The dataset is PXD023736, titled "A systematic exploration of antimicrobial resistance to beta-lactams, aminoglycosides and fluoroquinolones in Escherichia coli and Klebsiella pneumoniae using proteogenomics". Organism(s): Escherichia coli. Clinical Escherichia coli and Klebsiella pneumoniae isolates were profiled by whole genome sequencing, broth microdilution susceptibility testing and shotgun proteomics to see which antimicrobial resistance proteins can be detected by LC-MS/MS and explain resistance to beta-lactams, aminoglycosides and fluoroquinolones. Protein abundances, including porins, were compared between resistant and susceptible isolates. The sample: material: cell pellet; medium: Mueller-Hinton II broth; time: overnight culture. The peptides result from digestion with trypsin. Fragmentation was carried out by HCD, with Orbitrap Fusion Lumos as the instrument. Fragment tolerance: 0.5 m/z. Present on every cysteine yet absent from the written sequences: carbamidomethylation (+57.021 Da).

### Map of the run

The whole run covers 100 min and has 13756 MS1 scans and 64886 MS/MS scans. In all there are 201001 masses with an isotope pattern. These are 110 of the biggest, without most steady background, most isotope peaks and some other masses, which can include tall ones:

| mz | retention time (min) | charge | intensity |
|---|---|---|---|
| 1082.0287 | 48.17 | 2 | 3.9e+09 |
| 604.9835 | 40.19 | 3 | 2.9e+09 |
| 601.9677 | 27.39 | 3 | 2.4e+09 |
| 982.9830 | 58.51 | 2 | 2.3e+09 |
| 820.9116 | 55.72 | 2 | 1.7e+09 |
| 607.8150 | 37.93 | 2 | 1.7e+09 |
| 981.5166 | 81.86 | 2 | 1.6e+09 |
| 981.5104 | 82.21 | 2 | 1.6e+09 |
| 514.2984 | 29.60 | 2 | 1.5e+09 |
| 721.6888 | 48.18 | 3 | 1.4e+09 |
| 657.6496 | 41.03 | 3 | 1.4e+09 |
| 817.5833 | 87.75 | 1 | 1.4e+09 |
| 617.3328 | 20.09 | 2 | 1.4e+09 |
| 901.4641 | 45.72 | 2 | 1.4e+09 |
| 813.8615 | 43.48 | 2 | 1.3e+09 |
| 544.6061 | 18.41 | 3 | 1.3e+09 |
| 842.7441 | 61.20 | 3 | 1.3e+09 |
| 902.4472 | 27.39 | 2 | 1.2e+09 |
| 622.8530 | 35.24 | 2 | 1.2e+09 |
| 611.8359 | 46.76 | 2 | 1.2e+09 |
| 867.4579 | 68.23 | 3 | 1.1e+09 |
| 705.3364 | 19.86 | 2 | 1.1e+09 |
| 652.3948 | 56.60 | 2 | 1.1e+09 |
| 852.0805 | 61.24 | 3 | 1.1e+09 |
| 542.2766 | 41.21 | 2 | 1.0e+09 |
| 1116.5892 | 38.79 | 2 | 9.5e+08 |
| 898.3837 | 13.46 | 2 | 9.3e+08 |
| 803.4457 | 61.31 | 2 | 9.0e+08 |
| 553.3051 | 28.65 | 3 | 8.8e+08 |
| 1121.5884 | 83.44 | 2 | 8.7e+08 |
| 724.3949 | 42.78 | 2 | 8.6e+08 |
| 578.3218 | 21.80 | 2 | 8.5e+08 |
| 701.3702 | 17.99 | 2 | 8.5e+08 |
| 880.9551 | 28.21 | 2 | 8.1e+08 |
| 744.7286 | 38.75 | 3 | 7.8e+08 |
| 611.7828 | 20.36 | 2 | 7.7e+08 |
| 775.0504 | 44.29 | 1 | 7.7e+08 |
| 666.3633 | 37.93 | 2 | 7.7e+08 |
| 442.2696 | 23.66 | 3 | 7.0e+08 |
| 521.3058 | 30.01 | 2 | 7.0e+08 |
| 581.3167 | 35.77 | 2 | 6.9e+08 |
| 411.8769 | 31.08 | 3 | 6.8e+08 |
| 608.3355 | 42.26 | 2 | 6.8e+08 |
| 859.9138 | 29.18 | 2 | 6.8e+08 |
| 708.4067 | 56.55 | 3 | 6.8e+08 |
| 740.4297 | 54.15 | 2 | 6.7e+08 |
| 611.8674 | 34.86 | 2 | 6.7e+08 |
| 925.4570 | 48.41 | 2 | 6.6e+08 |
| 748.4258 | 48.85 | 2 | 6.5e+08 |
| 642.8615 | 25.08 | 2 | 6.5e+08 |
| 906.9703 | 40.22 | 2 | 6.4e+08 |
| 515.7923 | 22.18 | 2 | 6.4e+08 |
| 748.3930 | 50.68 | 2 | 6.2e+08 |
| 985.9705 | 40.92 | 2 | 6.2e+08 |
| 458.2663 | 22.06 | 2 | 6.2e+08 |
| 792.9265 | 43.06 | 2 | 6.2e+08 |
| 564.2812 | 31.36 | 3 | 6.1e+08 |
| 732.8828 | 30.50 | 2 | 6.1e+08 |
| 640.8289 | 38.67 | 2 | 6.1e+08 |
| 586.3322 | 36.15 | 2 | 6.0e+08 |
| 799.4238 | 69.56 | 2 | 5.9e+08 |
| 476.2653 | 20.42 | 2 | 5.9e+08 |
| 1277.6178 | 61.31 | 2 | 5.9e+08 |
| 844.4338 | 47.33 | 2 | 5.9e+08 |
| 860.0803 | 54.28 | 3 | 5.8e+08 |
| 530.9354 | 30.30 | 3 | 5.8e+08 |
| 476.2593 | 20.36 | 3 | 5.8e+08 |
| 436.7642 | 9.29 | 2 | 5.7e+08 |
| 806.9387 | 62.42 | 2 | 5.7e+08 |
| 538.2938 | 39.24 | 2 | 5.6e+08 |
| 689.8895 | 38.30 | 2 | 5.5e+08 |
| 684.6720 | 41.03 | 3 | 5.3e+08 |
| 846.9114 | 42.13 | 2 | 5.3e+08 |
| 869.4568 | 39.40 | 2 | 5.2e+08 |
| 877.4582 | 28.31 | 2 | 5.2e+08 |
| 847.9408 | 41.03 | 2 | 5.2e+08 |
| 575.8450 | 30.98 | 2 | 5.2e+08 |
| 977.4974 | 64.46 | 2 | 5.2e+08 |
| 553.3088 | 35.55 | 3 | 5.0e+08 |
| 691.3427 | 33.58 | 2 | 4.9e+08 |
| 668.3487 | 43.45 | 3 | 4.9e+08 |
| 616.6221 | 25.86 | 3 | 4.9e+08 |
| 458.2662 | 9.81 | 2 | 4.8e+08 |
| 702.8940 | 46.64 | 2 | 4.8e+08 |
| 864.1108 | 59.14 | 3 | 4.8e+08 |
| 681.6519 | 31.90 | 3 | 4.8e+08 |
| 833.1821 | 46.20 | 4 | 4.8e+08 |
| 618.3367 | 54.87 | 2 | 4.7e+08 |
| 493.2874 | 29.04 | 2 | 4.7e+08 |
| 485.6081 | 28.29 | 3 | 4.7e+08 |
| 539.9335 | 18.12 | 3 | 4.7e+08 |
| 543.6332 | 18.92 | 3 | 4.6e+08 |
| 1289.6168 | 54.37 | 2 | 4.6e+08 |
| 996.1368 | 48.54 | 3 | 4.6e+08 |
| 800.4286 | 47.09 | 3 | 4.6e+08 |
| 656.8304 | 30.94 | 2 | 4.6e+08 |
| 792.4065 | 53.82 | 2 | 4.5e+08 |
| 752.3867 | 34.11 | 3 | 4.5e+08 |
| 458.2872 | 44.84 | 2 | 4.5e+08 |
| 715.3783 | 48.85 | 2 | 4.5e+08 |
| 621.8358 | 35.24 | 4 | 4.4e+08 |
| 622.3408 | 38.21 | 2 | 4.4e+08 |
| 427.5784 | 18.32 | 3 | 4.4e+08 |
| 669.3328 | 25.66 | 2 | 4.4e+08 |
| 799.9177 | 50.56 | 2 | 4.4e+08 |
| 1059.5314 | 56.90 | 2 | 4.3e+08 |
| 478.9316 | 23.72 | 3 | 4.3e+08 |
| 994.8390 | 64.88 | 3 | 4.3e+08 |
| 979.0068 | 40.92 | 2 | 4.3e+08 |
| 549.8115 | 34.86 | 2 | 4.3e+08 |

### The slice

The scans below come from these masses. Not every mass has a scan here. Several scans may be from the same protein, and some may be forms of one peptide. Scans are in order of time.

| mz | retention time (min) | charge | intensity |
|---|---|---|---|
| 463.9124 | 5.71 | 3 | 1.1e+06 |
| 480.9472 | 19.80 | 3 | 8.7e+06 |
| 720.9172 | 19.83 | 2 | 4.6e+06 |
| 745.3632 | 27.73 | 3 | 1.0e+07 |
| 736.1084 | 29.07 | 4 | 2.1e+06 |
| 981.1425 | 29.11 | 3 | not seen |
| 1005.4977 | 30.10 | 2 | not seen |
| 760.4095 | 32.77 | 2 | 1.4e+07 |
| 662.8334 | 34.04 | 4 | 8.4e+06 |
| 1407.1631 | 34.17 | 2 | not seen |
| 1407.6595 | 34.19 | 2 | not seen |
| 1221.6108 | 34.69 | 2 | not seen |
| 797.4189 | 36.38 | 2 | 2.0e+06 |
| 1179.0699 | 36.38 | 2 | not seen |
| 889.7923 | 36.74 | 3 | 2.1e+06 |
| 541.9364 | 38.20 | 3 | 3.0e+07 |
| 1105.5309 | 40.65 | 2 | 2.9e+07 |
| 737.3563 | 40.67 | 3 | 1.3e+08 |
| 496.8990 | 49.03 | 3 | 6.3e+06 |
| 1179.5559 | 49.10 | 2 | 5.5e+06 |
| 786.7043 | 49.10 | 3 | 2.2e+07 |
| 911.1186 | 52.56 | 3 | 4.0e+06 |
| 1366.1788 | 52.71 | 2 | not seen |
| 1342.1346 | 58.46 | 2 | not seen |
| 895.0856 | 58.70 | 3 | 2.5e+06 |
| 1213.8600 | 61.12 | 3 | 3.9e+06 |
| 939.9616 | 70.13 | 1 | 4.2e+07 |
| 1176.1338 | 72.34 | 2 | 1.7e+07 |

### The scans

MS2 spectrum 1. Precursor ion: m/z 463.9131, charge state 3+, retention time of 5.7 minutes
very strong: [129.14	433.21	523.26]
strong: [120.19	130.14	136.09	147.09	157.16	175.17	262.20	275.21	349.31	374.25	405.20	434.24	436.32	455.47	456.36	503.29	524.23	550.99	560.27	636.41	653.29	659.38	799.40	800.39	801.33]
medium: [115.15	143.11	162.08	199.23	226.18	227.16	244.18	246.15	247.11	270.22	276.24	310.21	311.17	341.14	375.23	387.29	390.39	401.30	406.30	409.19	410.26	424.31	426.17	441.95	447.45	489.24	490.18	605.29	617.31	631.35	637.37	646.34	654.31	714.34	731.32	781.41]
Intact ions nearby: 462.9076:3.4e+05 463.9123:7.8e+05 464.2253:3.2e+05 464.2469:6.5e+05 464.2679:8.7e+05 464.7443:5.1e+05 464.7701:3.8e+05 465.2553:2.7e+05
What each peak is:
y1 +K	147.09
y3 +AR	374.25
y4 +E	503.29
y6 +NN	731.32
b2 +RL	270.22
b3 +Y	433.21
b5 +PE	659.38
b6++ +N	387.29
a1	129.14
a3	405.20
y5 or y10++	617.31
imm(Y)	136.09
b3 isotope	434.24
Assignment: RLYPENNEARK (prob. 0.99)
Source protein: PTS system mannose-specific EIID component (manZ, P69807)

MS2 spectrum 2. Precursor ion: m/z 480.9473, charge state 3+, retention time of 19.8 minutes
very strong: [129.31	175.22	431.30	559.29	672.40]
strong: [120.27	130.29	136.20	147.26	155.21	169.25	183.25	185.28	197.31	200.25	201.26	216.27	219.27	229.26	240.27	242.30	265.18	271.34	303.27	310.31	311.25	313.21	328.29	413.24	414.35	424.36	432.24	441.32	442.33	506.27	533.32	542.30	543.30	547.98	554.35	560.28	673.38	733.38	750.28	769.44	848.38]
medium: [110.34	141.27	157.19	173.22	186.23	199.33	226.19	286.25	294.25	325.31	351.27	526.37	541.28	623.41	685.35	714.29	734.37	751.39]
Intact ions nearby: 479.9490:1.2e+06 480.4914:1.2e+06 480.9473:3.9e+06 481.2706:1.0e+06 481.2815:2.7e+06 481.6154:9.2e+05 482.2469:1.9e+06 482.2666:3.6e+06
What each peak is:
y1 +R	175.22
y2 +Q	303.27
y3 +Q	431.30
y4 +Q	559.29
y5 +I	672.40
b2 +KA	200.25
b3 +Q	328.29
b4 +L	441.32
b5 +L	554.35
b7 +SQ	769.44
y1-H2O	157.19
y4-H2O	541.28
b3-H2O	310.31
b3-NH3	311.25
y3-H2O or a4	413.24
y3 isotope	432.24
y4 isotope	560.28
y5 isotope	673.38
Assignment: KAQLLSQIQQQR (prob. 0.99)
Source protein: Uncharacterized protein YqjK (yqjK, Q47710)

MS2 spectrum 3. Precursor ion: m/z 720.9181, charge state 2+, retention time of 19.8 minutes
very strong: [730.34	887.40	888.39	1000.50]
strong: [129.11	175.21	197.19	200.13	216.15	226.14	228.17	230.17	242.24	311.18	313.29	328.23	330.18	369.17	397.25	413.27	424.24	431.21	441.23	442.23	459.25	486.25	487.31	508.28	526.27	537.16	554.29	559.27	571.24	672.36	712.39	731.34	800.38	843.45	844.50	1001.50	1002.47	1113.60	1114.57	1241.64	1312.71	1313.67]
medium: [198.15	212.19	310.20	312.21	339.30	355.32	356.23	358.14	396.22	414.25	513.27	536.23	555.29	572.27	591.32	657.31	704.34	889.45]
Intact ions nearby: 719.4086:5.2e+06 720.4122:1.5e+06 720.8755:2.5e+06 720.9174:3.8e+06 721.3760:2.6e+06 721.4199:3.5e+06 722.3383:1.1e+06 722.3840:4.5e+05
Same neutral mass as scan 2, in a different charge state and at about the same time. The peaks in common include scan 2's b2, b3, b4, b5, y1, y3, y4 and y5.
What each peak is:
y1 +R	175.21
y3 +QQ	431.21
y4 +Q	559.27
y5 +I	672.36
y6 +Q	800.38
y7 +S	887.40
y8 +L	1000.50
y9 +L	1113.60
y10 +Q	1241.64
y11 +A	1312.71
b2 +KA	200.13
b3 +Q	328.23
b4 +L	441.23
b5 +L	554.29
b3-H2O	310.20
b3-NH3	311.18
b4-NH3	424.24
b5-H2O	536.23
a5	526.27
a4 or y3-H2O	413.27
b5 isotope	555.29
y7 isotope	888.39
y8 isotope	1001.50
y9 isotope	1114.57
y11 isotope	1313.67
Assignment: KAQLLSQIQQQR (prob. 0.99)
Source protein: Uncharacterized protein YqjK (yqjK, Q47710)

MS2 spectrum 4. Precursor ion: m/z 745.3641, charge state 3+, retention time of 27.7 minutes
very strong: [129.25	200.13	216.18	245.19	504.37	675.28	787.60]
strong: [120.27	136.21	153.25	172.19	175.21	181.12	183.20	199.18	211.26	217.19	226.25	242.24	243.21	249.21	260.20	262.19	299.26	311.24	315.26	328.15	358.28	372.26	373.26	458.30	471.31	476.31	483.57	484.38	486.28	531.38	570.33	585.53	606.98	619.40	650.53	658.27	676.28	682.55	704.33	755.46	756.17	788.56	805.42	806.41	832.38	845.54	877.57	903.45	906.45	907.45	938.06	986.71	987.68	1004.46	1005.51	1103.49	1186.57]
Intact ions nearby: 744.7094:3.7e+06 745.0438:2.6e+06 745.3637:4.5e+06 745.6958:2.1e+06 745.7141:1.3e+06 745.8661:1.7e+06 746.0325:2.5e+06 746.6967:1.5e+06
What each peak is:
y1 +R	175.21
y6	704.33
y7 +K	832.38
y8 +A	903.45
y9 +T	1004.46
y10 +V	1103.49
y12++ +IM[+15.9949]	682.55
y14++ +PI	787.60
b2 +SQ	216.18
b2-NH3	199.18
a5	486.28
b11-H2O++ or y16+++	606.98
y9 isotope	1005.51
Assignment: SQSNPM[+15.9949]PIIM[+15.9949]VTAKGEEVDR (prob. 0.90)
Source protein: DNA-binding dual transcriptional regulator OmpR (ompR, P0AA18)

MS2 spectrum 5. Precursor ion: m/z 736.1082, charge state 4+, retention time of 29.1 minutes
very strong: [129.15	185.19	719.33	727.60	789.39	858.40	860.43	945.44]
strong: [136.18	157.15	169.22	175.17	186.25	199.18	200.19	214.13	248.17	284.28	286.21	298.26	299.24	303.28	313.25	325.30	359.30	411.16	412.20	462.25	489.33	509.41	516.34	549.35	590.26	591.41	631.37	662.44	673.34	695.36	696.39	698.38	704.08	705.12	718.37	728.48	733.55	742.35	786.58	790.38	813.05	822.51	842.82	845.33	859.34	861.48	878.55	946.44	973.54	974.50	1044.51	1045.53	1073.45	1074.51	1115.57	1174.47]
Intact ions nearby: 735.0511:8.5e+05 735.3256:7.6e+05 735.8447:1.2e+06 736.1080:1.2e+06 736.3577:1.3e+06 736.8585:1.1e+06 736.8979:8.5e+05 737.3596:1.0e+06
What each peak is:
y2 +RK	303.28
y4 +GE	489.33
y5 +T	590.26
y6 +Q	718.37
y7 +A	789.39
y8 +A	860.43
y9 +L	973.54
y10 +A	1044.51
y11 +A	1115.57
y19++	945.44
y21+++ +SH	705.12
b2 +LA	185.19
b3 +Q	313.25
b15++	842.82
b16++ +A	878.55
y1-H2O	129.15
y2-NH3	286.21
b6-H2O	698.38
a2	157.15
y17+++ or y11-H2O++	549.35
y7 isotope	790.38
y8 isotope	861.48
y9 isotope	974.50
y10 isotope	1045.53
Assignment: LAQM[+15.9949]QQLSHQDDDSAAAAALAAQTGERK (prob. 0.99)
Source protein: Protein translocase subunit SecA (secA, P10408)

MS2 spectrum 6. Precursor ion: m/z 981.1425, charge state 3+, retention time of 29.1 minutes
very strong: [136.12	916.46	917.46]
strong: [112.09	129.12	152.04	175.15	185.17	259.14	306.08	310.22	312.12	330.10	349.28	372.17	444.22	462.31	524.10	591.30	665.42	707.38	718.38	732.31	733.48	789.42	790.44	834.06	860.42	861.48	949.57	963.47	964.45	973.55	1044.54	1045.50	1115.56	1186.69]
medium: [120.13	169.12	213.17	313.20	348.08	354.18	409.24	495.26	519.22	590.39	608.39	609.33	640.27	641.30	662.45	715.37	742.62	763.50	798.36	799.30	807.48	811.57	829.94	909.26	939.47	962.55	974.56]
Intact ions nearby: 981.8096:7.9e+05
The same neutral mass as scan 5, in a different charge state and at about the same time. The peaks in common include that scan's b2, y5, y6, y7, y8, y9, y10 and y11.
What each peak is:
y2++ +RK	152.04
y5 +TGE	590.39
y6 +Q	718.38
y7 +A	789.42
y8 +A	860.42
y9 +L	973.55
y10 +A	1044.54
y11 +A	1115.56
y12 +A	1186.69
b2 +LA	185.17
b8	916.46
b10++ +HQ	591.30
b14++	807.48
b18++	949.57
y1-H2O	129.12
b14-H2O++	798.36
b15-H2O++	834.06
y7 isotope	790.44
y8 isotope	861.48
y9 isotope	974.56
y10 isotope	1045.50
Assignment: LAQM[+15.9949]QQLSHQDDDSAAAAALAAQTGERK (prob. 0.99)
Source protein: Protein translocase subunit SecA (secA, P10408)

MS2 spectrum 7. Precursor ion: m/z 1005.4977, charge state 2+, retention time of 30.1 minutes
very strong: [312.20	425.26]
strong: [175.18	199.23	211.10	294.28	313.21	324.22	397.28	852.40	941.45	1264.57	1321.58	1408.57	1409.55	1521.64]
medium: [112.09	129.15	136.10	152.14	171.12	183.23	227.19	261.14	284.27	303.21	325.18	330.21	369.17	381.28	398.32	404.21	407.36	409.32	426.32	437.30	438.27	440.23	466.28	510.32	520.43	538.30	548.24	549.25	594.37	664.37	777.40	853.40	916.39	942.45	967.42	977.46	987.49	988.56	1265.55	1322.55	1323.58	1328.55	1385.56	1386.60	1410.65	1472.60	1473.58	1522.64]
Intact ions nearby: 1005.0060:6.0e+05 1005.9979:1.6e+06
What each peak is:
y1 +R	175.18
y2 +K	303.21
y3 +Y	466.28
y7	916.39
y11	1328.55
y12 +G	1385.56
y13 +S	1472.60
b2 +TP	199.23
b3 +L	312.20
b4 +I	425.26
b5 +I	538.30
b3-H2O	294.28
b4-H2O	407.36
b5-H2O	520.43
b7-H2O	664.37
a2	171.12
a3	284.27
a4	397.28
a5	510.32
imm(Y)	136.10
b4 isotope	426.32
y12 isotope	1386.60
y13 isotope	1473.58
Assignment: TPLIISGPAEDSSEM[+15.9949]YKR (prob. 0.99)
Source protein: Protein translocase subunit SecA (secA, P10408)

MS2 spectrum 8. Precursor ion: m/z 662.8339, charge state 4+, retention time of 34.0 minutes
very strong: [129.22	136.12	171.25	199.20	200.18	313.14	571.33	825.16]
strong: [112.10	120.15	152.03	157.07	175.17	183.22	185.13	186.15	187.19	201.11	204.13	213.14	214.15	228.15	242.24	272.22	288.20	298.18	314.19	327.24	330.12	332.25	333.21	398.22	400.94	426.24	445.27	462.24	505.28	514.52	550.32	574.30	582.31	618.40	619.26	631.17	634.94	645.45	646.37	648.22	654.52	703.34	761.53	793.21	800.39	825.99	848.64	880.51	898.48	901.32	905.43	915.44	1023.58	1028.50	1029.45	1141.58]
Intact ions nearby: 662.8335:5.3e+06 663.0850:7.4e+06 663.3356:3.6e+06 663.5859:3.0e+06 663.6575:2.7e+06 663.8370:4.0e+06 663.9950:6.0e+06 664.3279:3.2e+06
What each peak is:
y2 +GK	204.13
y3 +K	332.25
y4 +L	445.27
y5 +E	574.30
y6 +E	703.34
y8 +SD	905.43
y14++	825.16
b2 +VV	199.20
b3 +N	313.14
b4 +I	426.24
y1-H2O	129.22
a2	171.25
Assignment: VVNIINAM[+15.9949]EPEM[+15.9949]EKLSDEELKGK (prob. 0.90)
Source protein: Protein translocase subunit SecA (secA, P10408)

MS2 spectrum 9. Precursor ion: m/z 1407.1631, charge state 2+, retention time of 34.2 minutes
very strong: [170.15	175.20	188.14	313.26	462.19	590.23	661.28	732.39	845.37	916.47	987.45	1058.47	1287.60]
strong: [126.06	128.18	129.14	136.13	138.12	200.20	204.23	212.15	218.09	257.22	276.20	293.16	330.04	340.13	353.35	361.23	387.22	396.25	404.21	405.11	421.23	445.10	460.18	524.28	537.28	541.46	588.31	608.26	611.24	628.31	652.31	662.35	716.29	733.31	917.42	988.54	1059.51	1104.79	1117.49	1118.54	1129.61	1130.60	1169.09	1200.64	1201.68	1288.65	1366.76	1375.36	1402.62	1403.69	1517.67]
Compared with scan 5, the neutral mass is about 128.09 Da lighter. The peaks in common include scan 5's b3. Moved by the same mass: scan 5's y2 to 175.20 (y1 here), y4 to 361.23 (y3 here), y5 to 462.19 (y4 here), y6 to 590.23 (y5 here), y7 to 661.28 (y6 here).
What each peak is:
y1 +R	175.20
y3 +GE	361.23
y4 +T	462.19
y5 +Q	590.23
y6 +A	661.28
y7 +A	732.39
y8 +L	845.37
y9 +A	916.47
y10 +A	987.45
y11 +A	1058.47
y12 +A	1129.61
y13 +A	1200.64
y14 +S	1287.60
y15 +D	1402.62
y16 +D	1517.67
b3 +LAQ	313.26
b4 +M[+15.9949]	460.18
b5 +Q	588.31
b6 +Q	716.29
y4-NH3	445.10
y6 isotope	662.35
y7 isotope	733.31
y9 isotope	917.42
y10 isotope	988.54
y11 isotope	1059.51
y12 isotope	1130.60
y13 isotope	1201.68
y14 isotope	1288.65
y15 isotope	1403.69
Assignment: LAQM[+15.9949]QQLSHQDDDSAAAAALAAQTGER (prob. 0.99)
Source protein: Protein translocase subunit SecA (secA, P10408)

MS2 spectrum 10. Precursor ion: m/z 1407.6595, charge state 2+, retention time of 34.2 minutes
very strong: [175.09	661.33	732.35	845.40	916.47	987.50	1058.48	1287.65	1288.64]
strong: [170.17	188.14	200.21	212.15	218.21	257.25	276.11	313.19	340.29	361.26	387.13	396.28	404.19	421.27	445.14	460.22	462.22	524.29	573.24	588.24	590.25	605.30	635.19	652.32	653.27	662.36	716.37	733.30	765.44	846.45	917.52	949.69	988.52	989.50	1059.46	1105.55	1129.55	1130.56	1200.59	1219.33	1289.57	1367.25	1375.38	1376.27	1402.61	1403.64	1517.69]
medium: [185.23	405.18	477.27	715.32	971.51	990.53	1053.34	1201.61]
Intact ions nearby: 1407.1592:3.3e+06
What each peak is:
y1 +R	175.09
y3 +GE	361.26
y4 +T	462.22
y5 +Q	590.25
y6 +A	661.33
y7 +A	732.35
y8 +L	845.40
y10 +AA	987.50
y11 +A	1058.48
y12 +A	1129.55
y13 +A	1200.59
y14 +S	1287.65
y15 +D	1402.61
y16 +D	1517.69
b2 +LA	185.23
b3 +Q	313.19
b4 +M[+15.9949]	460.22
b5 +Q	588.24
b6 +Q	716.37
y4-NH3	445.14
y5-NH3	573.24
y7-NH3	715.32
y9 or b8	916.47
y19++ or b18++	949.69
y6 isotope	662.36
y7 isotope	733.30
y8 isotope	846.45
y10 isotope	988.52
y11 isotope	1059.46
y12 isotope	1130.56
y13 isotope	1201.61
y14 isotope	1288.64
y15 isotope	1403.64
Assignment: LAQM[+15.9949]QQLSHQDDDSAAAAALAAQTGER at M+1 (prob. 0.98)
Source protein: Protein translocase subunit SecA (secA, P10408)

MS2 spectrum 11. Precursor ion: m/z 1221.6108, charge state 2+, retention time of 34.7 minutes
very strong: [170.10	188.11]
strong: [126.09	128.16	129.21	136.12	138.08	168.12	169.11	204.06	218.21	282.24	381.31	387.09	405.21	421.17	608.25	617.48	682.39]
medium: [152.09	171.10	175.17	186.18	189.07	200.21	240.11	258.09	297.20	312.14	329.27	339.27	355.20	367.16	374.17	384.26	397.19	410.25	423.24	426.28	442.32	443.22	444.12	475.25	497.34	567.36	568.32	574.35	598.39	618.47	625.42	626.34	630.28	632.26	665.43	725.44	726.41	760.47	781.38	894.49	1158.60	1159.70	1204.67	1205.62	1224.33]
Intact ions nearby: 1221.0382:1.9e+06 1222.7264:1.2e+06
What each peak is:
y4	475.25
y5 +V	574.35
y7 +AD	760.47
y11	1158.60
b4	442.32
b6 +AI	626.34
b7 +V	725.44
y1-H2O	129.21
y2-H2O	258.09
b6-H2O	608.25
b9-NH3	894.49
a6	598.39
y11 isotope	1159.70
Assignment: SEKPAIVGEPEM[+15.9949]PSTIADVAQEK (prob. 0.90)
Source protein: Dihydrofolate synthase/folylpolyglutamate synthase (folC, P08192)

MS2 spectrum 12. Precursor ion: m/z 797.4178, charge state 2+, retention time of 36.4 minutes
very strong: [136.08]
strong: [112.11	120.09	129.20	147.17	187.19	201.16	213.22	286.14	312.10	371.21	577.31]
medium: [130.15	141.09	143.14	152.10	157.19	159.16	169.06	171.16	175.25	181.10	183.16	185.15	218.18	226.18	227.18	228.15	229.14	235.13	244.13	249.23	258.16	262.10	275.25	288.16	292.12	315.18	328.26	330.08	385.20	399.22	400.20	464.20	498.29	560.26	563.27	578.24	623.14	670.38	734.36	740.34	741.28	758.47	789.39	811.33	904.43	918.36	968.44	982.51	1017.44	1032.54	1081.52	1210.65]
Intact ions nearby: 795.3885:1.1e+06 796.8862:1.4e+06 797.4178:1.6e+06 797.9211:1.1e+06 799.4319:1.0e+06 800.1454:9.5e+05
What each peak is:
y1 +K	147.17
y2 +Q	275.25
y9	968.44
b2 +GI	171.16
b3 +D	286.14
b4 +I	399.22
b5 +V	498.29
y1-H2O	129.20
a2	143.14
a3 or y2-NH3	258.16
imm(F)	120.09
Assignment: GIDIVKDM[+15.9949]GGGFLQK (prob. 0.99)
Source protein: PTS system mannose-specific EIID component (manZ, P69807)

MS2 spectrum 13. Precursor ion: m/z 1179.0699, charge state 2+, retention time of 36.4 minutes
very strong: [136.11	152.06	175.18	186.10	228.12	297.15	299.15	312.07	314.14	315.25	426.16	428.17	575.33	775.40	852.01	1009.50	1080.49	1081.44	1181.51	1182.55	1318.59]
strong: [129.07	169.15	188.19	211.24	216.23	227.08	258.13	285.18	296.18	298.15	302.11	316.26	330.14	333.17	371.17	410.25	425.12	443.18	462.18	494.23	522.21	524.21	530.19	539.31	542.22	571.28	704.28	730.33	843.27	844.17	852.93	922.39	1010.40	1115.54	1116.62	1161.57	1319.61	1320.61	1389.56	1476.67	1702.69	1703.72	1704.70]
What each peak is:
y1 +R	175.18
y3 +SA	333.17
y4 +E	462.18
y5 +I	575.33
y6 +E	704.28
y7 +A	775.40
y8 +F	922.39
y9 +S	1009.50
y10 +A	1080.49
y11 +T	1181.51
y12 +H	1318.59
y13 +A	1389.56
y14 +S	1476.67
y16 +PE	1702.69
y16++	852.01
b2 +VQ	228.12
b3 +G	285.18
b5 +QE	542.22
b2-NH3	211.24
b5-H2O	524.21
y9 isotope	1010.40
y10 isotope	1081.44
y11 isotope	1182.55
y12 isotope	1319.61
y16 isotope	1703.72
Assignment: VQGQELPESAHTASFAEIESAR (prob. 0.99)
Source protein: Dihydrofolate synthase/folylpolyglutamate synthase (folC, P08192)

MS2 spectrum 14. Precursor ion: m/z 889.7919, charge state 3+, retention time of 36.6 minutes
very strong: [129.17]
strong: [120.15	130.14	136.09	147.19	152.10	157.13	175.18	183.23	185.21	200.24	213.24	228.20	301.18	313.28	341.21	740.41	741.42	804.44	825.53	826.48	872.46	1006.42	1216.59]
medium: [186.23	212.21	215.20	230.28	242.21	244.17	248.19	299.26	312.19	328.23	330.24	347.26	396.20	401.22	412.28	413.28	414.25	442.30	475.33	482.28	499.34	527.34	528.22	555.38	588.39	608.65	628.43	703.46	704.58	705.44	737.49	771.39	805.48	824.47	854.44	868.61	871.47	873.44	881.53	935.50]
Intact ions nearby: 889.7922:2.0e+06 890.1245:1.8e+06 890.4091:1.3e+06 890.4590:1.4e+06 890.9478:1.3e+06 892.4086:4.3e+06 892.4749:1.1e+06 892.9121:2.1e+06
What each peak is:
y1 +K	147.19
y2 +T	248.19
y3 +V	347.26
y4 +K	475.33
y5 +L	588.39
y6 +D	703.46
y14++	771.39
y16++ +AE	871.47
b2 +KV	228.20
b3 +L	341.21
b6 +ESA	628.43
b10++	499.34
y1-H2O	129.17
y3-NH3	330.24
a2	200.24
a3	313.28
Assignment: KVLESAIANAEHN[+0.9840]DGADIDDLKVTK (prob. 0.65); KVLESAIANAEHNDGADIDDLKVTK at M+1 (prob. 0.25)
Source protein: Large ribosomal subunit protein uL22 (rplV, P61177)

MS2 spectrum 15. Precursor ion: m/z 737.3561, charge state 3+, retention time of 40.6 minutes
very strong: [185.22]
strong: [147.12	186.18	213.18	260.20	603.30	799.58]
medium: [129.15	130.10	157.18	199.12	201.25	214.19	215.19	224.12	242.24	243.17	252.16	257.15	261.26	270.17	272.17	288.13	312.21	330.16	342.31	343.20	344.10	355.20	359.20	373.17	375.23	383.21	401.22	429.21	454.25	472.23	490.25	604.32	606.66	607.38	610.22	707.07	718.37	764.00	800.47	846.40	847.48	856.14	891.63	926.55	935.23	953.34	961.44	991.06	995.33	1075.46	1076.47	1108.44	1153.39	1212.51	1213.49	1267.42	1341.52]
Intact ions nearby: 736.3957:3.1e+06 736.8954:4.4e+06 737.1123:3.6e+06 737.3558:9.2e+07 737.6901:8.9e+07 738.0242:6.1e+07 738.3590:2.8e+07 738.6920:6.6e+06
What each peak is:
y1 +K	147.12
y2 +L	260.20
y3 +D	375.23
y4 +D	490.25
y5 +I	603.30
y6 +D	718.37
y8 +GA	846.40
y9 +D	961.44
y10 +N	1075.46
y11 +H	1212.51
y11++	606.66
y12 +E	1341.52
y13++ +A	707.07
y14++ +N	764.00
y15++ +A	799.58
y16++ +I	856.14
y17++ +A	891.63
y18++ +S	935.23
b2 +VL	213.18
b3 +E	342.31
b4 +S	429.21
b4++	215.19
y1-H2O	129.15
y2-H2O	242.24
y2-NH3	243.17
a2	185.22
a4	401.22
y5 isotope	604.32
y10 isotope	1076.47
y11 isotope	1213.49
Assignment: VLESAIANAEHNDGADIDDLK (prob. 0.99)
Source protein: Large ribosomal subunit protein uL22 (rplV, P61177)

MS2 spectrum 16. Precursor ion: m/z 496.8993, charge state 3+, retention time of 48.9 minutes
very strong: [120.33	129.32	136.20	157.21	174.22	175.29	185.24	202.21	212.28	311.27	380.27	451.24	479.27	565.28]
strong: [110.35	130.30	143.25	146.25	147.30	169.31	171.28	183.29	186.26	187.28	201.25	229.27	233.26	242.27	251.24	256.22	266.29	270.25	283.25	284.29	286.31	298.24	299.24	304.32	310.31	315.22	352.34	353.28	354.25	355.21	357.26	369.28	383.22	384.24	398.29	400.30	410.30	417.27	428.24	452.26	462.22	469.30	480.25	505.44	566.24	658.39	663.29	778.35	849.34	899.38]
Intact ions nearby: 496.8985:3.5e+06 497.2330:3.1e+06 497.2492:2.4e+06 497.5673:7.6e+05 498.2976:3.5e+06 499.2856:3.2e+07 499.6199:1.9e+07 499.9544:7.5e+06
What each peak is:
y1 +R	175.29
y2 +E	304.32
y3 +F	451.24
y4 +N	565.28
y7 +GSW[+3.9949]	899.38
b2 +SN	202.21
b3 +L	315.22
b4 +F	462.22
y1-H2O	157.21
y8-H2O++	505.44
b3-NH3	298.24
a2	174.22
imm(F)	120.33
y4 isotope	566.24
Assignment: SNLFQGSW[+3.9949]NFER (prob. 0.85)
Source protein: PTS system mannose-specific EIID component (manZ, P69807)

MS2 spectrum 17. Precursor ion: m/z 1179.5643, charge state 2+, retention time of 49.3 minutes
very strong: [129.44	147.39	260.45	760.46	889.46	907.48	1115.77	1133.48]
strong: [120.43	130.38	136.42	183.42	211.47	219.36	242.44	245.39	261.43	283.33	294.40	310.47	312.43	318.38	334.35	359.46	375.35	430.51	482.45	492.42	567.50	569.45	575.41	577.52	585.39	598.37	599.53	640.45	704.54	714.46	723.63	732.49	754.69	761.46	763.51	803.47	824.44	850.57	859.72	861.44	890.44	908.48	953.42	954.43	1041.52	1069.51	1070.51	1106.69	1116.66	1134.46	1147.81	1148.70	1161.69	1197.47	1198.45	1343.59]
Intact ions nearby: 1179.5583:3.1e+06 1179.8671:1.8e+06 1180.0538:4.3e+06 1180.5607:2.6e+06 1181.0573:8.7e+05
What each peak is:
y1 +K	147.39
y2 +L	260.45
y3 +V	359.46
y4 +A	430.51
y5 +F	577.52
y7 +GE	763.51
y8 +S	850.57
y11 +PLT	1161.69
b6	824.44
b7 +E	953.42
b9 +PM[+15.9949]	1197.47
b11++ +PL	704.54
y2-H2O	242.44
imm(F)	120.43
b7 isotope	954.43
b9 isotope	1198.45
Assignment: EM[+15.9949]FREDEPM[+15.9949]PLTSGEFAVLK (prob. 0.90)
Source protein: DNA-binding dual transcriptional regulator OmpR (ompR, P0AA18)

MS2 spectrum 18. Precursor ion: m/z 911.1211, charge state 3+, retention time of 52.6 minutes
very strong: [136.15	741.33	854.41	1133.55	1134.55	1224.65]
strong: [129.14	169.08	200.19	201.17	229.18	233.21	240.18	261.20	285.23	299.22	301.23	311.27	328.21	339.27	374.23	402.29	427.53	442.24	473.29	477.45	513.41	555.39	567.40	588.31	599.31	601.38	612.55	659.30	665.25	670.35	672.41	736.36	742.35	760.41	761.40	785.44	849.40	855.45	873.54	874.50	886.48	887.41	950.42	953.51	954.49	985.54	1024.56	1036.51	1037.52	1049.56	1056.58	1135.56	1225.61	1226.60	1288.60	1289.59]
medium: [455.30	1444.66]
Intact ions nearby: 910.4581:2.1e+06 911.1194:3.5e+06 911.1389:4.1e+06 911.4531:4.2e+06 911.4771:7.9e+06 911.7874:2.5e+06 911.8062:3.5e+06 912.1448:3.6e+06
What each peak is:
y6	665.25
y7 +A	736.36
y8 +I	849.40
y9 +T	950.42
y10 +V	1049.56
y13 +PAA	1288.60
b2 +FH	285.23
b5 +ANE	599.31
b6 +A	670.35
b7 +A	741.33
b9 +IV	953.51
b9++	477.45
b10 +A	1024.56
b12++ +QA	612.55
a3	328.21
a4	442.24
b8 or y17++	854.41
imm(Y)	136.15
b7 isotope	742.35
b9 isotope	954.49
y13 isotope	1289.59
Assignment: FHANEAAIVAQAGYPAAVTIATNM[+15.9949]AGR (prob. 0.99)
Source protein: Protein translocase subunit SecA (secA, P10408)

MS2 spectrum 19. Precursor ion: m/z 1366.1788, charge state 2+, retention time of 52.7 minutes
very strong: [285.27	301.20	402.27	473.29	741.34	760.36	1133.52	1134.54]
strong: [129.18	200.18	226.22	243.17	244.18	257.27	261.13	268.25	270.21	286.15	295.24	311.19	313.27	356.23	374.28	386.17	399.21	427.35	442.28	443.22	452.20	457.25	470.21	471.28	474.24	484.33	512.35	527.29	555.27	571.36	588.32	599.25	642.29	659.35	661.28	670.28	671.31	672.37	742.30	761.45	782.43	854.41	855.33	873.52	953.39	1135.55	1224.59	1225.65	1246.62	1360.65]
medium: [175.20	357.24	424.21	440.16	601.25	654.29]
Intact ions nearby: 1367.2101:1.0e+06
The same neutral mass as scan 18, in a different charge state and at about the same time. Shared peaks include scan 18's b5, b6, b7 and b9.
What each peak is:
y1 +R	175.20
y25++	1224.59
b3 +FHA	356.23
b4 +N	470.21
b5 +E	599.25
b6 +A	670.28
b7 +A	741.34
b8 +I	854.41
b9 +V	953.39
b4-H2O	452.20
a2	257.27
a5	571.36
a6	642.29
b2 or y3-H2O	285.27
b3 isotope	357.24
b6 isotope	671.31
b7 isotope	742.30
b8 isotope	855.33
Assignment: FHANEAAIVAQAGYPAAVTIATNM[+15.9949]AGR (prob. 0.90)
Source protein: Protein translocase subunit SecA (secA, P10408)

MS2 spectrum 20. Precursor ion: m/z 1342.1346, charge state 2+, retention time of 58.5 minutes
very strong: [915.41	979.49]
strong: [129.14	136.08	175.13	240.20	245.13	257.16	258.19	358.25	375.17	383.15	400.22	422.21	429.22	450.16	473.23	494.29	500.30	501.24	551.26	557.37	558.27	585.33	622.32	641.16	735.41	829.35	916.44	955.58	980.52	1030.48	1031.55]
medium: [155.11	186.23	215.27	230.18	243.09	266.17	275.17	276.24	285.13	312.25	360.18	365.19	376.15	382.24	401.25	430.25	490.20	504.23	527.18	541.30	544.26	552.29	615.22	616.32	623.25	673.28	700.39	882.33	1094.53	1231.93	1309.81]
What each peak is:
y2 +QK	275.17
y3 +F	422.21
y4 +E	551.26
y5 +A	622.32
y6 +L	735.41
y8 +PM[+15.9949]	979.49
y9 +D	1094.53
b4	450.16
y1-H2O	129.14
y2-H2O	257.16
y2-NH3	258.19
b3-H2O	375.17
a3	365.19
y7 or y16++	882.33
y4 isotope	552.29
y5 isotope	623.25
y8 isotope	980.52
Assignment: YTQGVDEQGNAIDVVDPM[+15.9949]LAEFQK (prob. 0.90)
Source protein: D-mannonate oxidoreductase (uxuB, P39160)

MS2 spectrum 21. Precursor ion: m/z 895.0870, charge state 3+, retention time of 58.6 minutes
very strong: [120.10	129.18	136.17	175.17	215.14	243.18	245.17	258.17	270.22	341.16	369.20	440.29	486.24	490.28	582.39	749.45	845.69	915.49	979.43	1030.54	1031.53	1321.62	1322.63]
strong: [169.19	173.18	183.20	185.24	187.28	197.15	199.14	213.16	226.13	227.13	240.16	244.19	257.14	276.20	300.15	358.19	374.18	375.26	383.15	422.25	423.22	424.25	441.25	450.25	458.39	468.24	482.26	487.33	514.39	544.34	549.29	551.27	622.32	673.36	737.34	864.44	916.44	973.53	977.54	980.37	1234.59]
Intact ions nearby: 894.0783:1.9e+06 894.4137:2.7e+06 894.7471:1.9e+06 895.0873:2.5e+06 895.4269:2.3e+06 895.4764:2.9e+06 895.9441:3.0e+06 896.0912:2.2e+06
Same neutral mass as scan 20, in a different charge state and at about the same time. Recurring here: scan 20's b4, y3, y4, y5 and y8.
What each peak is:
y3 +FQK	422.25
y4 +E	551.27
y5 +A	622.32
y8 +PM[+15.9949]L	979.43
b4	450.25
b5 +V	549.29
b19++	1031.53
y2-H2O	257.14
imm(F)	120.10
imm(Y)	136.17
y8 isotope	980.37
Assignment: YTQGVDEQGNAIDVVDPM[+15.9949]LAEFQK (prob. 0.90)
Source protein: D-mannonate oxidoreductase (uxuB, P39160)

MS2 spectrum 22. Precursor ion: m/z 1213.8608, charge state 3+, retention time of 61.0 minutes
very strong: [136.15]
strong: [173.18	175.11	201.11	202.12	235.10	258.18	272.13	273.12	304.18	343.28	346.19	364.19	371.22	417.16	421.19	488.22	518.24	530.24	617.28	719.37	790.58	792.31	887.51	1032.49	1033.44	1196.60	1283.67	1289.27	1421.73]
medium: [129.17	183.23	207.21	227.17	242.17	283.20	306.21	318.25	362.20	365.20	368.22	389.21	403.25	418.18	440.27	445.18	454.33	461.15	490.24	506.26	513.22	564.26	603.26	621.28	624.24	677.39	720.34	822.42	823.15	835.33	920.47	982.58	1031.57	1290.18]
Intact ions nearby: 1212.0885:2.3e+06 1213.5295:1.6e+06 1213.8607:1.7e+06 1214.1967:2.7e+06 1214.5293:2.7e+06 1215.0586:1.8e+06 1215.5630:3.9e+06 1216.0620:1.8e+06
What each peak is:
y1 +R	175.11
y2 +E	304.18
y4 +PE	530.24
y5 +S	617.28
y19+++	790.58
b2 +EA	201.11
b3 +Y	364.19
b5 +AA	506.26
b6 +D	621.28
y4-NH3	513.22
y21-H2O++	1283.67
b3-H2O	346.19
b4-H2O	417.16
b5-H2O	488.22
b6-H2O	603.26
a2	173.18
y13++ or y20-H2O+++	822.42
y7 or b8	835.33
imm(Y)	136.15
Assignment: EAYAADITYGTNNEYGFDYLRDNM[+15.9949]AFSPEER at M+1 (prob. 0.35)
Source protein: Protein translocase subunit SecA (secA, P10408), if the peptide is right

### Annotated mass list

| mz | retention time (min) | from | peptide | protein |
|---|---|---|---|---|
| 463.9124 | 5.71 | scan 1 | RLYPENNEARK | manZ |
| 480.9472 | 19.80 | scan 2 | KAQLLSQIQQQR | yqjK |
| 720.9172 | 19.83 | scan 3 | KAQLLSQIQQQR | yqjK |
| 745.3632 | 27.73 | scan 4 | SQSNPM[+15.9949]PIIM[+15.9949]VTAKGEEVDR | ompR |
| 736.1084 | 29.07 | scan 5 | LAQM[+15.9949]QQLSHQDDDSAAAAALAAQTGERK | secA |
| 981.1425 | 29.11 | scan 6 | LAQM[+15.9949]QQLSHQDDDSAAAAALAAQTGERK | secA |
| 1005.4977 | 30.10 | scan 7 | TPLIISGPAEDSSEM[+15.9949]YKR | secA |
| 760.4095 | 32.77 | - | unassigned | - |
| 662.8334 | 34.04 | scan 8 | VVNIINAM[+15.9949]EPEM[+15.9949]EKLSDEELKGK | secA |
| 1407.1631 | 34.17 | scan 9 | LAQM[+15.9949]QQLSHQDDDSAAAAALAAQTGER | secA |
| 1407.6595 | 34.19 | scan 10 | LAQM[+15.9949]QQLSHQDDDSAAAAALAAQTGER at M+1 | secA |
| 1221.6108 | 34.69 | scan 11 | SEKPAIVGEPEM[+15.9949]PSTIADVAQEK | folC |
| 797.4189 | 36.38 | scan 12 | GIDIVKDM[+15.9949]GGGFLQK | manZ |
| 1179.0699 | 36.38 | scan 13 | VQGQELPESAHTASFAEIESAR | folC |
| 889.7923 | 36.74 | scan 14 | KVLESAIANAEHN[+0.9840]DGADIDDLKVTK (uncertain) | rplV |
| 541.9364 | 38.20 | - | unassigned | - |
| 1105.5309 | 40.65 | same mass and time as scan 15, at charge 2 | VLESAIANAEHNDGADIDDLK | rplV |
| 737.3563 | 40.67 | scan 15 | VLESAIANAEHNDGADIDDLK | rplV |
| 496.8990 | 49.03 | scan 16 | SNLFQGSW[+3.9949]NFER | manZ |
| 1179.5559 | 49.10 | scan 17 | EM[+15.9949]FREDEPM[+15.9949]PLTSGEFAVLK | ompR |
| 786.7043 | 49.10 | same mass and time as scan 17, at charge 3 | EM[+15.9949]FREDEPM[+15.9949]PLTSGEFAVLK | ompR |
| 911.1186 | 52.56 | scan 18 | FHANEAAIVAQAGYPAAVTIATNM[+15.9949]AGR | secA |
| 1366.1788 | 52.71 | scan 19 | FHANEAAIVAQAGYPAAVTIATNM[+15.9949]AGR | secA |
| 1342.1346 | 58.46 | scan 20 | YTQGVDEQGNAIDVVDPM[+15.9949]LAEFQK | uxuB |
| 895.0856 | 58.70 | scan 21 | YTQGVDEQGNAIDVVDPM[+15.9949]LAEFQK | uxuB |
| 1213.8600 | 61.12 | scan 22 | EAYAADITYGTNNEYGFDYLRDNM[+15.9949]AFSPEER at M+1 (only a guess) | secA, if the peptide is right |
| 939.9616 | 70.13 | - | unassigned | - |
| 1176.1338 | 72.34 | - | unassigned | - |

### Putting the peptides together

- Scans 1, 12 and 16: 3 peptides of PTS system mannose-specific EIID component (manZ, P69807). These scans cover residues 25-36, 52-62 and 173-187 of its 283 residues.
- Scans 4 and 17: 2 peptides of DNA-binding dual transcriptional regulator OmpR (ompR, P0AA18). These scans cover residues 72-91 and 151-170 of its 239 residues.
- Scans 5, 6, 7, 8, 9, 10, 18 and 19: 5 peptides of Protein translocase subunit SecA (secA, P10408). These scans cover residues 24-46, 221-238, 483-509 and 851-878 of its 901 residues. Scan 22 may belong here too.
- Scans 11 and 13: 2 peptides of Dihydrofolate synthase/folylpolyglutamate synthase (folC, P08192). These scans cover residues 95-116 and 194-216 of its 422 residues.
- Scans 14 and 15: 2 peptides of Large ribosomal subunit protein uL22 (rplV, P61177). These scans cover residues 49-73 of its 110 residues.